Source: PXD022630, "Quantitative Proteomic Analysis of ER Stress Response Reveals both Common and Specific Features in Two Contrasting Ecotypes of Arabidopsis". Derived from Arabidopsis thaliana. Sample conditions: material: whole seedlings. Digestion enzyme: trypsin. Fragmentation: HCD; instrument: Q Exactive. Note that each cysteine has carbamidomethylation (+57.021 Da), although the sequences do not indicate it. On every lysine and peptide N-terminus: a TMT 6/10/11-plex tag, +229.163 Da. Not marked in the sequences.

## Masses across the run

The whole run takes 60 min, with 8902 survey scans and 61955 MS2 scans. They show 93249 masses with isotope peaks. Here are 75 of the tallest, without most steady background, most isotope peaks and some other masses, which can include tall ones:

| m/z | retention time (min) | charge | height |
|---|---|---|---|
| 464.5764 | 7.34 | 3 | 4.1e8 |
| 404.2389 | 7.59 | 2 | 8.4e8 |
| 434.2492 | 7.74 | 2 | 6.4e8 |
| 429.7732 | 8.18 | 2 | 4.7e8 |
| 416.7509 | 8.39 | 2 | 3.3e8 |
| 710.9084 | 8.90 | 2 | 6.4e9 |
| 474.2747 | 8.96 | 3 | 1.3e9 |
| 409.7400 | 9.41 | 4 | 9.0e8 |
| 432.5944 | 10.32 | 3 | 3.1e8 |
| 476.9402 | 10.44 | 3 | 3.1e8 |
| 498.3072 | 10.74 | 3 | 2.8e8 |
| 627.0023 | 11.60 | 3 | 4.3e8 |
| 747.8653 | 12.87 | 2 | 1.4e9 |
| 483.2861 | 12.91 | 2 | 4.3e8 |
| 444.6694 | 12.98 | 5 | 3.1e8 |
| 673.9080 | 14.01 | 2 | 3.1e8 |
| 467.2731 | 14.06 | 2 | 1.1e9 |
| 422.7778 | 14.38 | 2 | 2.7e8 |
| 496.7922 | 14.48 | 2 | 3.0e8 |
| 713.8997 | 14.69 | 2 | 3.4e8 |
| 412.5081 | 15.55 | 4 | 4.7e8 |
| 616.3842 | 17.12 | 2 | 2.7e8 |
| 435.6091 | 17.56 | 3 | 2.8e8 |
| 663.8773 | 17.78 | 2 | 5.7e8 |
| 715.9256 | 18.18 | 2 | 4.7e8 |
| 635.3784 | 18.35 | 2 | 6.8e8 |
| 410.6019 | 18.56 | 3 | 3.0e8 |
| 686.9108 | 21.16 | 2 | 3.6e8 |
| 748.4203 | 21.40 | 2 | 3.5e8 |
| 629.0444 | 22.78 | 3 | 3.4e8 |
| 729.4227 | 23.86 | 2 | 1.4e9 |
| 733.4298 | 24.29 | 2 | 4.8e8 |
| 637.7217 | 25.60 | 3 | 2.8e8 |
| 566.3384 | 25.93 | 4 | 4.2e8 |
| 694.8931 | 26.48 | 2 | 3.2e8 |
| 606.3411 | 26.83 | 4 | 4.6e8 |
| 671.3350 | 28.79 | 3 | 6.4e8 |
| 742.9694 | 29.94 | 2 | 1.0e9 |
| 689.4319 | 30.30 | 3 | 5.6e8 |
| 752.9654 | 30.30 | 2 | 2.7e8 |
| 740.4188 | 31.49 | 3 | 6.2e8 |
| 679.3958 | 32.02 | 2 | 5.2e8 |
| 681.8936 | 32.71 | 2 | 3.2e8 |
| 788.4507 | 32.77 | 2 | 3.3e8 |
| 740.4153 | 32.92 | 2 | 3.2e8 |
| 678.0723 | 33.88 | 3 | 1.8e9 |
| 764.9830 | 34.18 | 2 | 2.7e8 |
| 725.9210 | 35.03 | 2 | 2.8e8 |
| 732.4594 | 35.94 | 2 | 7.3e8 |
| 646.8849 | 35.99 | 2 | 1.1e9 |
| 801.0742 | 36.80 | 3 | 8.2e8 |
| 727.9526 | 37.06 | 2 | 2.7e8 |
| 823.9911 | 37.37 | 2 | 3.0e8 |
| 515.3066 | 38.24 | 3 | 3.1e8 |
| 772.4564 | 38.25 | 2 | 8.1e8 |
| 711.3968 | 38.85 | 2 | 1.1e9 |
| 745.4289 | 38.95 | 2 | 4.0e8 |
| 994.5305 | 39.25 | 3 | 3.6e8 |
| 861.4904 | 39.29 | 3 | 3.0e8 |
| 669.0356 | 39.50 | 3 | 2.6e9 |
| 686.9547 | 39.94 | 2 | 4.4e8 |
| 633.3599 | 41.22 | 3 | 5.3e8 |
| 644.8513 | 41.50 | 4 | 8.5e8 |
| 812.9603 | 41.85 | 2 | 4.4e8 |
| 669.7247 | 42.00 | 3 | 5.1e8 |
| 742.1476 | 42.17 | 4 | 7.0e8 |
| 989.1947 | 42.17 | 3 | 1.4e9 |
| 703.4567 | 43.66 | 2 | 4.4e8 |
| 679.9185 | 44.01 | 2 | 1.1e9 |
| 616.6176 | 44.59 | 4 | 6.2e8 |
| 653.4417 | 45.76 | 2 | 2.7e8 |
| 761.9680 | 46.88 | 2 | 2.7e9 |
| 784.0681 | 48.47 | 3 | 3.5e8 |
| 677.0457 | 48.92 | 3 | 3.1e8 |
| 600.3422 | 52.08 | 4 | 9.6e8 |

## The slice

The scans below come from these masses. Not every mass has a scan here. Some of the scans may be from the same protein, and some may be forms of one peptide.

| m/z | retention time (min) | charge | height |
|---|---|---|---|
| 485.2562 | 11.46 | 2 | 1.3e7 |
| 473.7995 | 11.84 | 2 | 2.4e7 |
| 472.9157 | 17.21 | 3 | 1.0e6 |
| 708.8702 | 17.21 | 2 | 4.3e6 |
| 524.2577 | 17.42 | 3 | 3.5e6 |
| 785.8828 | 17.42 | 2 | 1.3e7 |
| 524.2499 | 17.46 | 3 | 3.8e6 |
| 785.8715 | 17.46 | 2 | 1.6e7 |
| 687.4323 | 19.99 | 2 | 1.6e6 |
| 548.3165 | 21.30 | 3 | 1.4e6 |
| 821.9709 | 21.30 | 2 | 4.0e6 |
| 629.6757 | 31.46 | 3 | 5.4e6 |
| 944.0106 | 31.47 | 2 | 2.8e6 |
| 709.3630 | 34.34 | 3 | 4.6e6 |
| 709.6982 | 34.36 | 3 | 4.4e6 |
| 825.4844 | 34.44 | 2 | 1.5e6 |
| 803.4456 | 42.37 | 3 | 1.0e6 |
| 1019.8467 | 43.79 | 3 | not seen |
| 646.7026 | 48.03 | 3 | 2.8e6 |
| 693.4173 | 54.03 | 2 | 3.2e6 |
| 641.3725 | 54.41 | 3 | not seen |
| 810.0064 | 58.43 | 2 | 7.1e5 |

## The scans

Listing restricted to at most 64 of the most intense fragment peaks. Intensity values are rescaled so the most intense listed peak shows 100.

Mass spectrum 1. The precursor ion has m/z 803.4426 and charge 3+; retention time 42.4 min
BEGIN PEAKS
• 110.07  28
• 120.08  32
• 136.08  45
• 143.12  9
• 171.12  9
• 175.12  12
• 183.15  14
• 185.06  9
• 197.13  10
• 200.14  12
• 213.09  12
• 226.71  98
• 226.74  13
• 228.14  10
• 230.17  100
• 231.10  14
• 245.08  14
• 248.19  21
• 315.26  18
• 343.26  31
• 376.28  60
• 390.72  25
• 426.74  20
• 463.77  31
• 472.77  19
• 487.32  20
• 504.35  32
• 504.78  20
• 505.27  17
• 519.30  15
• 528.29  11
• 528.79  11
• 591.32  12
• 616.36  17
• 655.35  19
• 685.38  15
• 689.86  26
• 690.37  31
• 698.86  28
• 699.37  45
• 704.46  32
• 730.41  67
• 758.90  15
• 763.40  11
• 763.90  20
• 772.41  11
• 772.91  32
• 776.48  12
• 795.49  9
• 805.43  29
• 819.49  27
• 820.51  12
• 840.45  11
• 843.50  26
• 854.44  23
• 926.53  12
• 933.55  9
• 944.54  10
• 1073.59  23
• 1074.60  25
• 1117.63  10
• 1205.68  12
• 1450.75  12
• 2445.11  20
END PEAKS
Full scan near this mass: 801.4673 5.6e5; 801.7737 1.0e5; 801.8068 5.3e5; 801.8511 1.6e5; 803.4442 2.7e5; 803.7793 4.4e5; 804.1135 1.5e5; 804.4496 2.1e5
Sequence: GSLENITEMASNLDSLQK
Confidence: 0.99
From: Tropomyosin (At5g64180, A0A654GDW6)
Labelled peaks: 230.17: tag ion | 376.28: y1 | 487.32: b3 | 504.35: y2 | 616.36: b4 | 704.46: y4 | 730.41: b5 | 819.49: y5 | 820.51: y5+i | 843.50: b6 | 926.53: b7-H2O | 944.54: b7 | 1073.59: b8 | 1074.60: b8+i

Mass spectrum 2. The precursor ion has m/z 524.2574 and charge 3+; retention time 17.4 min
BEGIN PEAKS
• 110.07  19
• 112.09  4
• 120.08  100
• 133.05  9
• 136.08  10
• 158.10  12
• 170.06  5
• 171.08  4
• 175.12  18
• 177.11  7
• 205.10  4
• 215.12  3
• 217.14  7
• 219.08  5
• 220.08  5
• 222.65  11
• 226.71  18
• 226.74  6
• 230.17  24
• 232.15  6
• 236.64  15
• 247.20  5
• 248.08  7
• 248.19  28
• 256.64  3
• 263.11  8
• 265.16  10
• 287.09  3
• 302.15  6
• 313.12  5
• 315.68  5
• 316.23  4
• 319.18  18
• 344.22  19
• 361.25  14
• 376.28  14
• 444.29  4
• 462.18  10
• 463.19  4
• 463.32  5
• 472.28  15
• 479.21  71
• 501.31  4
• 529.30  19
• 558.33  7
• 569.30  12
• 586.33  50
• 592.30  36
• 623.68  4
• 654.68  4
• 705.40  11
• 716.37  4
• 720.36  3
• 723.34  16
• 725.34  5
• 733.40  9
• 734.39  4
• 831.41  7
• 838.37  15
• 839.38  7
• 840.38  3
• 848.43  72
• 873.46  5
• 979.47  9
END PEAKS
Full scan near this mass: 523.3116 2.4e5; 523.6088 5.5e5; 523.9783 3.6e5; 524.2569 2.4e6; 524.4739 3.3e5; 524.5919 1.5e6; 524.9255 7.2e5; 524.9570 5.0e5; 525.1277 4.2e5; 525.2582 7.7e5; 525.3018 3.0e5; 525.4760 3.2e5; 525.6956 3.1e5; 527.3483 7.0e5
Sequence: NQGGFDMICSGR
Confidence: 0.99
From: Pyrophosphate--fructose 6-phosphate 1-phosphotransferase subunit beta 1 (PFP-BETA1, Q8W4M5) (or a close relative)
Labelled peaks: 112.09: immonium R-NH3 | 120.08: immonium F | 133.05: immonium C(cam) | 158.10: y1-NH3 | 175.12: y1 | 177.11: internal GF-CO | 205.10: internal GF | 215.12: y2-NH3 | 220.08: internal CS-CO | 230.17: tag ion | 232.15: y2 | 248.08: internal CS | 263.11: internal FD | 302.15: y3-NH3 | 316.23: a1 | 319.18: y3 | 344.22: b1 | 462.18: y4-NH3 | 463.19: y4-NH3+i | 472.28: b2 | 479.21: y4 | 501.31: a3 | 529.30: b3 | 558.33: a4 | 569.30: b4-NH3 | 586.33: b4 | 592.30: y5 | 716.37: b5-NH3 | 723.34: y6 | 831.41: b6-NH3 | 838.37: y7 | 839.38: y7+i | 840.38: y7+2i | 848.43: b6 | 979.47: b7

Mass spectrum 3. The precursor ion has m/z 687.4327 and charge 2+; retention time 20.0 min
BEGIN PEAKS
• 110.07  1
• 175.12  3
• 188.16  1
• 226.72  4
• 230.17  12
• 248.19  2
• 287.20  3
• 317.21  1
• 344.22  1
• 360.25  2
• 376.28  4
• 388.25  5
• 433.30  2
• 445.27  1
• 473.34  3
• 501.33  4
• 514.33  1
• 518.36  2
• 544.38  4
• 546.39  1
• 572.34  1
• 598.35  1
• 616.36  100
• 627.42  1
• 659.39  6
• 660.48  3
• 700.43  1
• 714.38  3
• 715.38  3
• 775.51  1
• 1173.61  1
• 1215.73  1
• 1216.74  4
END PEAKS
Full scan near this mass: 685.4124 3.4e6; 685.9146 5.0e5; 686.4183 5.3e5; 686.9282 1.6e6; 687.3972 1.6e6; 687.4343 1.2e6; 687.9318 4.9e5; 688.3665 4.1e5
Sequence: SQGPDLLGK picked at isotope +1
Confidence: 0.85
Labelled peaks: 230.17: tag ion | 317.21: b1 | 376.28: y1 | 433.30: y2 | 445.27: b2 | 546.39: y3 | 714.38: b5 | 715.38: b5+i

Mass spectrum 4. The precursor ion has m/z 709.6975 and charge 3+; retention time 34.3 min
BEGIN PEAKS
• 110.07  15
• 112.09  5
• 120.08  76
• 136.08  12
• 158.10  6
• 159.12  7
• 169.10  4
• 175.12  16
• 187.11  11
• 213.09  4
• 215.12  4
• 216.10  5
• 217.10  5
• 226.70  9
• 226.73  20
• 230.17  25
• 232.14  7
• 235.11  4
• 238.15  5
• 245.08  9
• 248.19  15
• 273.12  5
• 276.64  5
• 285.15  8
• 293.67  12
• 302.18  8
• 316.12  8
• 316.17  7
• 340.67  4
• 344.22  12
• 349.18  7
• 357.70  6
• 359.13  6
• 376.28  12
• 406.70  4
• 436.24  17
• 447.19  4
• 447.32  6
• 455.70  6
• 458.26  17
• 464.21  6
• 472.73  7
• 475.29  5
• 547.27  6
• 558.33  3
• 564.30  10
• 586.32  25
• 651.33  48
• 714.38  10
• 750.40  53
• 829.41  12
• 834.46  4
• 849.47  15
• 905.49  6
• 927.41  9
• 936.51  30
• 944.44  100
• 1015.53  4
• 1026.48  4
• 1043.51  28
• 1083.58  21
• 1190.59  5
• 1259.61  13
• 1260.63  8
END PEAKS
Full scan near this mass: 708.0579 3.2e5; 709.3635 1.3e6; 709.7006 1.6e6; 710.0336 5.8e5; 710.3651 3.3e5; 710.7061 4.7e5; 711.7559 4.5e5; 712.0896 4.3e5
Sequence: NNQQDDVFSVVSQGFGR picked at isotope +1
Confidence: 0.99
From: Probable ADP-ribosylation factor GTPase-activating protein AGD6 (AGD6, Q9M354)
Labelled peaks: 112.09: immonium R-NH3 | 120.08: immonium F | 158.10: y1-NH3 | 159.12: internal SV-CO | 169.10: internal SV-H2O | 175.12: y1 | 187.11: internal SV | 215.12: y2-NH3 | 216.10: internal SQ | 217.10: internal FS-H2O | 230.17: tag ion | 232.14: y2 | 235.11: internal FS | 273.12: internal SQG | 344.22: b1 | 359.13: internal QDD | 436.24: y4 | 458.26: b2 | 547.27: y5-NH3 | 558.33: a3 | 564.30: y5 | 586.32: b3 | 651.33: y6 | 714.38: b4 | 750.40: y7 | 829.41: b5 | 849.47: y8 | 927.41: b6-NH3 | 936.51: y9 | 944.44: b6 | 1015.53: a7 | 1026.48: b7-NH3 | 1043.51: b7 | 1083.58: y10 | 1190.59: b8 | 1259.61: b9-H2O | 1260.63: b9-H2O+i

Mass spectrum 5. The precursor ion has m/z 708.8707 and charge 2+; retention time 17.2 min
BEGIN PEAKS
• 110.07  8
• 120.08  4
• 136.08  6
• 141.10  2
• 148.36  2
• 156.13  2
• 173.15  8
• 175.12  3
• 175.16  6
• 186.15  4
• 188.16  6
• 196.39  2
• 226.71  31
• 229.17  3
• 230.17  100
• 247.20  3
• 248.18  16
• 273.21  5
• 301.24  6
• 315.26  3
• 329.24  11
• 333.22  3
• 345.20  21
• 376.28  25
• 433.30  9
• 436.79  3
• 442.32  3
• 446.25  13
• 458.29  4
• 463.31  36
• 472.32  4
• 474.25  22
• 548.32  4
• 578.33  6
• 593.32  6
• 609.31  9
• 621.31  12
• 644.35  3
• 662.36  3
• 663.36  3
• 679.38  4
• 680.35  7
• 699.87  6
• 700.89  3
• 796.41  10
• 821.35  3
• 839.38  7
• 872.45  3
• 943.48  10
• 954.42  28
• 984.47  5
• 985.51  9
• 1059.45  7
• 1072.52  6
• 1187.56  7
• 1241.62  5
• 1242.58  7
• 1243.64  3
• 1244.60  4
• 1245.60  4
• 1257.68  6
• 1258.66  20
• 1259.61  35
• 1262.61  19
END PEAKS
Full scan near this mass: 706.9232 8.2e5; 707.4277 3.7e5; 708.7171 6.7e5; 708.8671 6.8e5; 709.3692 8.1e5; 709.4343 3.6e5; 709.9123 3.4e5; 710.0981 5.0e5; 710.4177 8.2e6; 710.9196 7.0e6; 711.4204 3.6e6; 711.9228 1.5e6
Sequence: DEFSMDSK
Confidence: 0.99
From: Ras-related protein RABA4b (RABA4B, Q9SMQ6) (or a close relative)
Labelled peaks: 120.08: immonium F | 230.17: tag ion | 345.20: b1 | 376.28: y1 | 446.25: a2 | 463.31: y2 | 474.25: b2 | 578.33: y3 | 593.32: a3 | 621.31: b3 | 699.87: prec-H2O^2 | 796.41: y5 | 839.38: b5 | 943.48: y6 | 954.42: b6 | 1072.52: y7

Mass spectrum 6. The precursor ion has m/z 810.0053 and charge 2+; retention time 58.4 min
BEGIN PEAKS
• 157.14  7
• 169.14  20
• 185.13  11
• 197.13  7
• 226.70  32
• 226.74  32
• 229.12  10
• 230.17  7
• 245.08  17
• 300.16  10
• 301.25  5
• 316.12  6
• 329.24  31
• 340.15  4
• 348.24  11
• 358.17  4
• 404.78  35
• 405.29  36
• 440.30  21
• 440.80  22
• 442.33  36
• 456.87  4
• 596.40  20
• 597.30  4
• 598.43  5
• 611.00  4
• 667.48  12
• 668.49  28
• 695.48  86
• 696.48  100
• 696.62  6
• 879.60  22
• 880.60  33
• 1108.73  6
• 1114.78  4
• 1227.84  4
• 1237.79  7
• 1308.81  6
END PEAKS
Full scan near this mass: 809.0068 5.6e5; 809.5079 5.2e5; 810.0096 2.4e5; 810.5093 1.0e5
Sequence: unassigned

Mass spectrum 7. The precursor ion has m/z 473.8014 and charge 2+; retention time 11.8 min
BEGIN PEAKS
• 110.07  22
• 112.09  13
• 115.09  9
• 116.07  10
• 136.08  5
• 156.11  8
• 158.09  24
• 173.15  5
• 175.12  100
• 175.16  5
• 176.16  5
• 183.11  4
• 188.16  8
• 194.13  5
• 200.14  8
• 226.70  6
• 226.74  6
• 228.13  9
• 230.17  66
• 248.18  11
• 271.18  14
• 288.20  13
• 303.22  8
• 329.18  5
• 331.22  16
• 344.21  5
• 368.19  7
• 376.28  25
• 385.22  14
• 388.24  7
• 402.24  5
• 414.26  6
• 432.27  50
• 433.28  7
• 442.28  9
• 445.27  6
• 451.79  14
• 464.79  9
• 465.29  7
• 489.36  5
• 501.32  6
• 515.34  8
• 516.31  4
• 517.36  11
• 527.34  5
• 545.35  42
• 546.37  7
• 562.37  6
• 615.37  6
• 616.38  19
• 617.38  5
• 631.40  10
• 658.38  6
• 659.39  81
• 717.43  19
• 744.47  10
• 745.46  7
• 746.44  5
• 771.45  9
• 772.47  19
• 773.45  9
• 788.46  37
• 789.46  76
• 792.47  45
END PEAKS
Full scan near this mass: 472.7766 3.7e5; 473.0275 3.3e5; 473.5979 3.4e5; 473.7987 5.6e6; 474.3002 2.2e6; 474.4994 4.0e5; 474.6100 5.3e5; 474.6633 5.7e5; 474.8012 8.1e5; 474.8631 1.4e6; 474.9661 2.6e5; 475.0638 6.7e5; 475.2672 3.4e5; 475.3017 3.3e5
Sequence: no peptide assigned

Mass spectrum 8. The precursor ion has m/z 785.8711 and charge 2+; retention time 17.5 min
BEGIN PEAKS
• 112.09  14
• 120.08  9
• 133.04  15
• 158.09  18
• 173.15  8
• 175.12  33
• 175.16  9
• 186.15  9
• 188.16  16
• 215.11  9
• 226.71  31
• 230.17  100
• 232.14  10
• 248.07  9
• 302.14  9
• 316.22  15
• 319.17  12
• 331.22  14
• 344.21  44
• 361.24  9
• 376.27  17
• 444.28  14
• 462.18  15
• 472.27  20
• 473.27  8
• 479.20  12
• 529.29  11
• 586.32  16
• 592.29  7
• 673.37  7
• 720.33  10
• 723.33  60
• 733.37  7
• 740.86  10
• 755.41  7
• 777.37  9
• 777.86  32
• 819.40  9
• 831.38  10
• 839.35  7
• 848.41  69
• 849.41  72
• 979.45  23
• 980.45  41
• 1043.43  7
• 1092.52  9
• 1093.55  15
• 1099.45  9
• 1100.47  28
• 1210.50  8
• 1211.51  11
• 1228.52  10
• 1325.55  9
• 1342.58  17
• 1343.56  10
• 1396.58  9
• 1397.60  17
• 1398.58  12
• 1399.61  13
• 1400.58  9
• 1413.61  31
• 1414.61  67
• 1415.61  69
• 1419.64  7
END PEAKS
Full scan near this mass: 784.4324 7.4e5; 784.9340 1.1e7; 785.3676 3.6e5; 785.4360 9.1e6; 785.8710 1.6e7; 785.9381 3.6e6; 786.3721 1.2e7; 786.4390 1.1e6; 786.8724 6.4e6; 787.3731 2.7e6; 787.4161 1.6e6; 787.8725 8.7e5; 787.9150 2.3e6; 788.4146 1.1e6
The same neutral mass as scan 2, at another charge and at about the same time. The peaks in common include that scan's b6, b7, y1, y2, y3, y4, y5 and y6.
Sequence: NQGGFDMICSGR
Confidence: 0.90
From: Pyrophosphate--fructose 6-phosphate 1-phosphotransferase subunit beta 1 (PFP-BETA1, Q8W4M5) (or a close relative)
Labelled peaks: 112.09: immonium R-NH3 | 120.08: immonium F | 133.04: immonium C(cam) | 158.09: y1-NH3 | 175.12: y1 | 215.11: y2-NH3 | 230.17: tag ion | 232.14: y2 | 302.14: y3-NH3 | 316.22: a1 | 319.17: y3 | 344.21: b1 | 444.28: a2 | 462.18: y4-NH3 | 472.27: b2 | 473.27: b2+i | 479.20: y4 | 529.29: b3 | 586.32: b4 | 592.29: y5 | 723.33: y6 | 733.37: b5 | 777.37: prec-NH3^2 | 831.38: b6-NH3 | 848.41: b6 | 849.41: b6+i | 979.45: b7 | 1092.52: b8 | 1099.45: y10 | 1210.50: y11-NH3 | 1211.51: y11-NH3+i

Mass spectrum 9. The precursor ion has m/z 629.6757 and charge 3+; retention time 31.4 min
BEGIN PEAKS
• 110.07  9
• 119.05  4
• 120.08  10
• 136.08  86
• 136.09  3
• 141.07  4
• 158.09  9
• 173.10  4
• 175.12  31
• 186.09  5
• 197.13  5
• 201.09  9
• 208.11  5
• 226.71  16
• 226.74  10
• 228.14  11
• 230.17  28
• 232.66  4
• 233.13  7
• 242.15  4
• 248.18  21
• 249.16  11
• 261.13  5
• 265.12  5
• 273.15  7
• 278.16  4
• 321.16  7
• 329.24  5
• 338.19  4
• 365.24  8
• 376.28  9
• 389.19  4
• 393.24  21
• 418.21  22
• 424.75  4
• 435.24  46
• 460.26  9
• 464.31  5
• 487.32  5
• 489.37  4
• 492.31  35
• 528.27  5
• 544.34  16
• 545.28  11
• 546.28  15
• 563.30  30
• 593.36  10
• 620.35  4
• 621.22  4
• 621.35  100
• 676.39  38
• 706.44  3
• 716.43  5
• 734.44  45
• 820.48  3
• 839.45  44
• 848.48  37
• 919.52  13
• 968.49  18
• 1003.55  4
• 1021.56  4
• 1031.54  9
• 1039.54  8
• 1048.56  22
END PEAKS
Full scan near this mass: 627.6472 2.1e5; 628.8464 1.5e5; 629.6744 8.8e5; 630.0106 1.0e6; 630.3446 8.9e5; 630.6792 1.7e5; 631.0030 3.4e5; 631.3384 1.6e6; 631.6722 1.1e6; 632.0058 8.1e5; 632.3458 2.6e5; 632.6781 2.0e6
Sequence: YVELNAEYIQPYR
Confidence: 0.99
From: Pyrophosphate--fructose 6-phosphate 1-phosphotransferase subunit beta 1 (PFP-BETA1, Q8W4M5)
Labelled peaks: 136.08: immonium Y | 158.09: y1-NH3 | 173.10: internal AE-CO | 175.12: y1 | 186.09: internal NA | 201.09: internal AE | 228.14: internal LN | 230.17: tag ion | 233.13: internal PY-CO | 242.15: internal IQ | 261.13: internal PY | 321.16: y2-NH3 | 338.19: y2 | 365.24: a1 | 389.19: internal QPY | 393.24: b1 | 418.21: y3-NH3 | 435.24: y3 | 464.31: a2 | 492.31: b2 | 546.28: y4-NH3 | 563.30: y4 | 593.36: a3 | 621.35: b3 | 676.39: y5 | 706.44: a4 | 716.43: b4-H2O | 734.44: b4 | 820.48: a5 | 839.45: y6 | 848.48: b5 | 919.52: b6 | 968.49: y7 | 1031.54: b7-NH3 | 1039.54: y8 | 1048.56: b7

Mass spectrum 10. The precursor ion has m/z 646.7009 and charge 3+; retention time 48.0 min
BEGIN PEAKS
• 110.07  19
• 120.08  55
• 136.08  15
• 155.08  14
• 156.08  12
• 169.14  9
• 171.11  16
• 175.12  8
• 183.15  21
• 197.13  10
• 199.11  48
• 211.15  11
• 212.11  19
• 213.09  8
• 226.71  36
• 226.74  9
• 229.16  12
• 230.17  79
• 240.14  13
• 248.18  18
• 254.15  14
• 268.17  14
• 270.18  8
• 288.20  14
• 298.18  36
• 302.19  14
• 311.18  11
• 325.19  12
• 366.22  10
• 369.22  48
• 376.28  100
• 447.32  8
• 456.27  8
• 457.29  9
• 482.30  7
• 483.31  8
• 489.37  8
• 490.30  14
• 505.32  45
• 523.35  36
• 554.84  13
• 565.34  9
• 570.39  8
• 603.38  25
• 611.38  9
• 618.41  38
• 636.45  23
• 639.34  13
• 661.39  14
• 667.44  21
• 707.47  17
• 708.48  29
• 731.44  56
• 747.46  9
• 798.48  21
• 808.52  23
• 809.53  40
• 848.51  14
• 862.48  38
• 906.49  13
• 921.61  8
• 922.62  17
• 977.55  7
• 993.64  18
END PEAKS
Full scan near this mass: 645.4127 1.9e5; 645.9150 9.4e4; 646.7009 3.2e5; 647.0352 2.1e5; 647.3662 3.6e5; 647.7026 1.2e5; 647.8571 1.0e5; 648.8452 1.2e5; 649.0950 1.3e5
Sequence: M[+15.9949]LIQMVETELEK
Confidence: 0.99
From: Pyrophosphate--fructose 6-phosphate 1-phosphotransferase subunit beta 1 (PFP-BETA1, Q8W4M5) (or a close relative)
Labelled peaks: 230.17: tag ion | 376.28: y1 | 490.30: b2 | 505.32: y2 | 603.38: b3 | 618.41: y3 | 667.44: b4-CH4SO | 731.44: b4 | 747.46: y4 | 798.48: b5-CH4SO | 848.51: y5 | 862.48: b5 | 977.55: y6

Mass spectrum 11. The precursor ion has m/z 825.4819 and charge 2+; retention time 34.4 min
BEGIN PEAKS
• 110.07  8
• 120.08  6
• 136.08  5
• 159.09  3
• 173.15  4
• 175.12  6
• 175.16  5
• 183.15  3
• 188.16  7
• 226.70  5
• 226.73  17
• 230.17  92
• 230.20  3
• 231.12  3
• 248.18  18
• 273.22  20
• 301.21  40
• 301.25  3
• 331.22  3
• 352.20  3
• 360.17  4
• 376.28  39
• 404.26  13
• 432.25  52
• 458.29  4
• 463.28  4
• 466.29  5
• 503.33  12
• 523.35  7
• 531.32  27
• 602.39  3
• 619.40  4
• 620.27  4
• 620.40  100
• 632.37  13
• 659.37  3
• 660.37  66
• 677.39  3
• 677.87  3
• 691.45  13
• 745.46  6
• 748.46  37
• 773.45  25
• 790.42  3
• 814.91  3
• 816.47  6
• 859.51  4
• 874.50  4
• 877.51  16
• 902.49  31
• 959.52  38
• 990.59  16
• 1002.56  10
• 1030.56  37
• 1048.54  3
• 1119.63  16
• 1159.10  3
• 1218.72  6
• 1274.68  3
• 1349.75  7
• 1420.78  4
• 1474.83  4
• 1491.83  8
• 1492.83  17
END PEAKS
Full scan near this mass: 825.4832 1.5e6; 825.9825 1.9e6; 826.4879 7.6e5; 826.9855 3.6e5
Sequence: AMVELEGAPFK
Confidence: 0.99
From: Pyrophosphate--fructose 6-phosphate 1-phosphotransferase subunit beta 1 (PFP-BETA1, Q8W4M5) (or a close relative)
Labelled peaks: 120.08: immonium F | 230.17: tag ion | 231.12: internal MV | 273.22: a1 | 301.21: b1 | 360.17: internal MVE | 376.28: y1 | 404.26: a2 | 432.25: b2 | 503.33: a3 | 523.35: y2 | 531.32: b3 | 602.39: y3-H2O | 620.40: y3 | 632.37: a4 | 660.37: b4 | 691.45: y4 | 745.46: a5 | 748.46: y5 | 773.45: b5 | 816.47: prec-H2O^2 | 874.50: a6 | 877.51: y6 | 902.49: b6 | 959.52: b7 | 990.59: y7 | 1002.56: a8 | 1030.56: b8 | 1119.63: y8 | 1274.68: b10 | 1349.75: y10

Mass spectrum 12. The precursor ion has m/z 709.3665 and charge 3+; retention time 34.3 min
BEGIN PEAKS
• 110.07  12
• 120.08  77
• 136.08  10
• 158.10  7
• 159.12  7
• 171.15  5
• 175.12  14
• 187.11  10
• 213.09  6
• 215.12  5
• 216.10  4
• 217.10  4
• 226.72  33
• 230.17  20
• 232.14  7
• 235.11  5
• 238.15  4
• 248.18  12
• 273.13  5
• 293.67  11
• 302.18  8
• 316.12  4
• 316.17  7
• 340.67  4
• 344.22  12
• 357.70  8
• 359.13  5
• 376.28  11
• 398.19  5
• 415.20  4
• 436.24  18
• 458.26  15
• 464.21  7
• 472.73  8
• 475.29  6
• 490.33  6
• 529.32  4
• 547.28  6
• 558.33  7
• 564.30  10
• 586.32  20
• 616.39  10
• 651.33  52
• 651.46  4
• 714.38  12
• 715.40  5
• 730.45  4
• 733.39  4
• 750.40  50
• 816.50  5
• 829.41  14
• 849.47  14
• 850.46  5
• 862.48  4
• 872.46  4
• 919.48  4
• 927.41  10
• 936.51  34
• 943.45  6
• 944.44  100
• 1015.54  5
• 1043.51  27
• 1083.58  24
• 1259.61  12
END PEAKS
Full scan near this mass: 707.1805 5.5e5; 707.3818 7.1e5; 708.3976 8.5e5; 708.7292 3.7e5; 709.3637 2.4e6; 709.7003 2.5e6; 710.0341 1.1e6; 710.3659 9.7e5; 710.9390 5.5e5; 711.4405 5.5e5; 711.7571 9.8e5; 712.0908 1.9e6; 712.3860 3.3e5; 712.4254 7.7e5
Sequence: NNQQDDVFSVVSQGFGR
Confidence: 0.99
From: Probable ADP-ribosylation factor GTPase-activating protein AGD6 (AGD6, Q9M354)
Labelled peaks: 120.08: immonium F | 158.10: y1-NH3 | 159.12: internal SV-CO | 175.12: y1 | 187.11: internal SV | 215.12: y2-NH3 | 216.10: internal SQ | 217.10: internal FS-H2O | 230.17: tag ion | 232.14: y2 | 235.11: internal FS | 273.13: internal SQG | 344.22: b1 | 359.13: internal QDD | 436.24: y4 | 458.26: b2 | 547.28: y5-NH3 | 558.33: a3 | 564.30: y5 | 586.32: b3 | 651.33: y6 | 714.38: b4 | 750.40: y7 | 829.41: b5 | 849.47: y8 | 850.46: y8+i | 919.48: y9-NH3 | 936.51: y9 | 944.44: b6 | 1043.51: b7 | 1083.58: y10 | 1259.61: b9-H2O

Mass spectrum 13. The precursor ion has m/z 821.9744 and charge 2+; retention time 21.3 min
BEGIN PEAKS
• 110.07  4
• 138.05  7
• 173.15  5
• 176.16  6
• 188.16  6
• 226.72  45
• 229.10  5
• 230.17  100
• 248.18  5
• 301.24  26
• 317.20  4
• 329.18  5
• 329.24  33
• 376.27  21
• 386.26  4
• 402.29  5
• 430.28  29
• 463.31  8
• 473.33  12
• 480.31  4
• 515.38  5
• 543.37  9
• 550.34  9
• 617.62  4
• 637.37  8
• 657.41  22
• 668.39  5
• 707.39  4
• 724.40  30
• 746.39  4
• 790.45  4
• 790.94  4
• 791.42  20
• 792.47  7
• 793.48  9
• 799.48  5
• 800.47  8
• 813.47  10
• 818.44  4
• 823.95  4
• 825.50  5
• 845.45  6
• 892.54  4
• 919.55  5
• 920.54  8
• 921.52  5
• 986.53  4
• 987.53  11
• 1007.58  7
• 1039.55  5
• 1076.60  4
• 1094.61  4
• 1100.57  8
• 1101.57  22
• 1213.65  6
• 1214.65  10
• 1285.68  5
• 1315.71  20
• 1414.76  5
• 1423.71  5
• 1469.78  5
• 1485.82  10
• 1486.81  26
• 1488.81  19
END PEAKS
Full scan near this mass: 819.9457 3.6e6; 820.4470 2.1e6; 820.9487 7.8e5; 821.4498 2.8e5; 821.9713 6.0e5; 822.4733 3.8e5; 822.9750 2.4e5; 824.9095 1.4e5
Sequence: VTINYVSSSSK
Confidence: 0.90
From: hypothetical protein (AT9943_LOCUS15448, A0A7G2EWV0)
Labelled peaks: 230.17: tag ion | 301.24: a1 | 329.18: internal TIN | 329.24: b1 | 376.27: y1 | 402.29: a2 | 430.28: b2 | 463.31: y2 | 515.38: a3 | 543.37: b3 | 550.34: y3 | 637.37: y4 | 657.41: b4 | 724.40: y5 | 813.47: prec-NH3^2 | 919.55: b6 | 986.53: y7 | 1100.57: y8 | 1213.65: y9

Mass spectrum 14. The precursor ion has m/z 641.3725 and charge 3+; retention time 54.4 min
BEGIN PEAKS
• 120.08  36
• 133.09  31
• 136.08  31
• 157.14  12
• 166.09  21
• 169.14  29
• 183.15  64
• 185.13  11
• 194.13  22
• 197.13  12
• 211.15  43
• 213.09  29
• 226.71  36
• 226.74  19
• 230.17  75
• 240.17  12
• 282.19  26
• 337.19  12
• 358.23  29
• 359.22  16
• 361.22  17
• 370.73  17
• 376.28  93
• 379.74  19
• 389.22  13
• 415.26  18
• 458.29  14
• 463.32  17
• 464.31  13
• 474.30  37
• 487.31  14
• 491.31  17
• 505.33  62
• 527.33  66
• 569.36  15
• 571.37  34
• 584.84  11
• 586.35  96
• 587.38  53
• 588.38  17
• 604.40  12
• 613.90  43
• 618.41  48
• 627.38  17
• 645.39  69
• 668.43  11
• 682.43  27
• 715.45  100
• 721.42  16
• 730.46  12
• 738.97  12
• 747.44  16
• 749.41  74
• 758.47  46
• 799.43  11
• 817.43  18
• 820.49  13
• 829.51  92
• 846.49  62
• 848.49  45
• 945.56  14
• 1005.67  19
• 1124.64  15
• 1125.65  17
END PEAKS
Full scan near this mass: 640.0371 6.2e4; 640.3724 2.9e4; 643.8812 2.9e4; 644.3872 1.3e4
Against scan 10, this peptide measures about 15.99 Da lighter. Recurring here: scan 10's y1, y2, y3, y4 and y5. Moved by the same mass: that scan's b3 to 587.38, b4 to 715.45, b5 to 846.49.
Sequence: MLIQMVETELEK
Confidence: 0.99
From: Pyrophosphate--fructose 6-phosphate 1-phosphotransferase subunit beta 1 (PFP-BETA1, Q8W4M5) (or a close relative)
Labelled peaks: 230.17: tag ion | 376.28: y1 | 474.30: b2 | 487.31: y2-H2O | 505.33: y2 | 587.38: b3 | 588.38: b3+i | 618.41: y3 | 715.45: b4 | 747.44: y4 | 846.49: b5 | 848.49: y5 | 945.56: b6

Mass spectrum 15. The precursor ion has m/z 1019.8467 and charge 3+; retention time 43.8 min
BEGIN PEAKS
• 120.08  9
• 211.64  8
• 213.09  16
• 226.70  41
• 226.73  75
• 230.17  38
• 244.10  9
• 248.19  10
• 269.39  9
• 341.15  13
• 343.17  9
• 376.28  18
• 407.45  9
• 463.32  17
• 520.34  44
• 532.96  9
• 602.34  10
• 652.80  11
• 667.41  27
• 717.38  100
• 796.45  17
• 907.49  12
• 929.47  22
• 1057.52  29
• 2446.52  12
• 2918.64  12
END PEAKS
Sequence: ADVSDPDEINNLFDQTEQEFGSK picked at isotope +1
Confidence: 0.75
Not ruled out: ADVSDPDEIN[+0.9840]NLFDQTEQEFGSK (0.05)
Either deamidation, or the instrument picked a heavier isotope.
From: hypothetical protein (AT9943_LOCUS15448, A0A7G2EWV0)
Labelled peaks for the leading candidate: 120.08: immonium F | 213.09: internal DP | 230.17: tag ion | 244.10: internal DQ | 376.28: y1 | 463.32: y2 | 520.34: y3 | 602.34: b4 | 667.41: y4 | 717.38: b5 | 796.45: y5 | 907.49: y6-NH3 | 929.47: b7

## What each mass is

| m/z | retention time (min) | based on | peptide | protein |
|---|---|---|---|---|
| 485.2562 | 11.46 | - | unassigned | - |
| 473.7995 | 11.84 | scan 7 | unassigned | - |
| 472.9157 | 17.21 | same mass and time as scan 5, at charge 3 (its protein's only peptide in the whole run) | DEFSMDSK | RABA4B (or a close relative) (rests on one peptide) |
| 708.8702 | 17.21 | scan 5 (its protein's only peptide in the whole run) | DEFSMDSK | RABA4B (or a close relative) (rests on one peptide) |
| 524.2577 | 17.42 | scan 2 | NQGGFDMICSGR | PFP-BETA1 (or a close relative) |
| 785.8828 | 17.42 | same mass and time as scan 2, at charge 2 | NQGGFDMICSGR | PFP-BETA1 (or a close relative) |
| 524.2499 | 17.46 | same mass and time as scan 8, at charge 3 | NQGGFDMICSGR | PFP-BETA1 (or a close relative) |
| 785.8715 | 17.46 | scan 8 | NQGGFDMICSGR | PFP-BETA1 (or a close relative) |
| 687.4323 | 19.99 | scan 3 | SQGPDLLGK picked at isotope +1 | - |
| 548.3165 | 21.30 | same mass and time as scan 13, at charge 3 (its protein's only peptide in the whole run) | VTINYVSSSSK | hypothetical protein (A0A7G2EWV0) (rests on one peptide) |
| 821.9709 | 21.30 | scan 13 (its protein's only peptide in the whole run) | VTINYVSSSSK | hypothetical protein (A0A7G2EWV0) (rests on one peptide) |
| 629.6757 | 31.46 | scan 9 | YVELNAEYIQPYR | PFP-BETA1 |
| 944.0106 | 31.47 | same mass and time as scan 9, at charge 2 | YVELNAEYIQPYR | PFP-BETA1 |
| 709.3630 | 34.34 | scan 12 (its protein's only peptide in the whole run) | NNQQDDVFSVVSQGFGR | AGD6 (rests on one peptide) |
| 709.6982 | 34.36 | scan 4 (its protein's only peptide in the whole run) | NNQQDDVFSVVSQGFGR picked at isotope +1 | AGD6 (rests on one peptide) |
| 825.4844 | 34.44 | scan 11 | AMVELEGAPFK | PFP-BETA1 (or a close relative) |
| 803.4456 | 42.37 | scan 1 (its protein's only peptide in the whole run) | GSLENITEMASNLDSLQK | Tropomyosin (A0A654GDW6) (rests on one peptide) |
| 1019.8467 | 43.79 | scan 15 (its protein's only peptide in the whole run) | ADVSDPDEINNLFDQTEQEFGSK picked at isotope +1 (uncertain) | hypothetical protein (A0A7G2EWV0) (rests on one peptide) |
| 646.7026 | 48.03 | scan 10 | M[+15.9949]LIQMVETELEK | PFP-BETA1 (or a close relative) |
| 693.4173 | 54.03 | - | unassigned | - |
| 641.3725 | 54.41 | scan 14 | MLIQMVETELEK | PFP-BETA1 (or a close relative) |
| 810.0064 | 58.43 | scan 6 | unassigned | - |

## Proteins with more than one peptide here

- Scans 2, 8, 9, 10, 11 and 14: 4 peptides of Pyrophosphate--fructose 6-phosphate 1-phosphotransferase subunit beta 1 (PFP-BETA1, Q8W4M5). These scans cover residues 145-169, 409-420 and 514-524 of its 566 residues. 3 of the peptides could also come from a close relative.
- Scans 13 and 15: 2 peptides of hypothetical protein (AT9943_LOCUS15448, A0A7G2EWV0). These scans cover residues 42-52 and 74-96 of its 440 residues.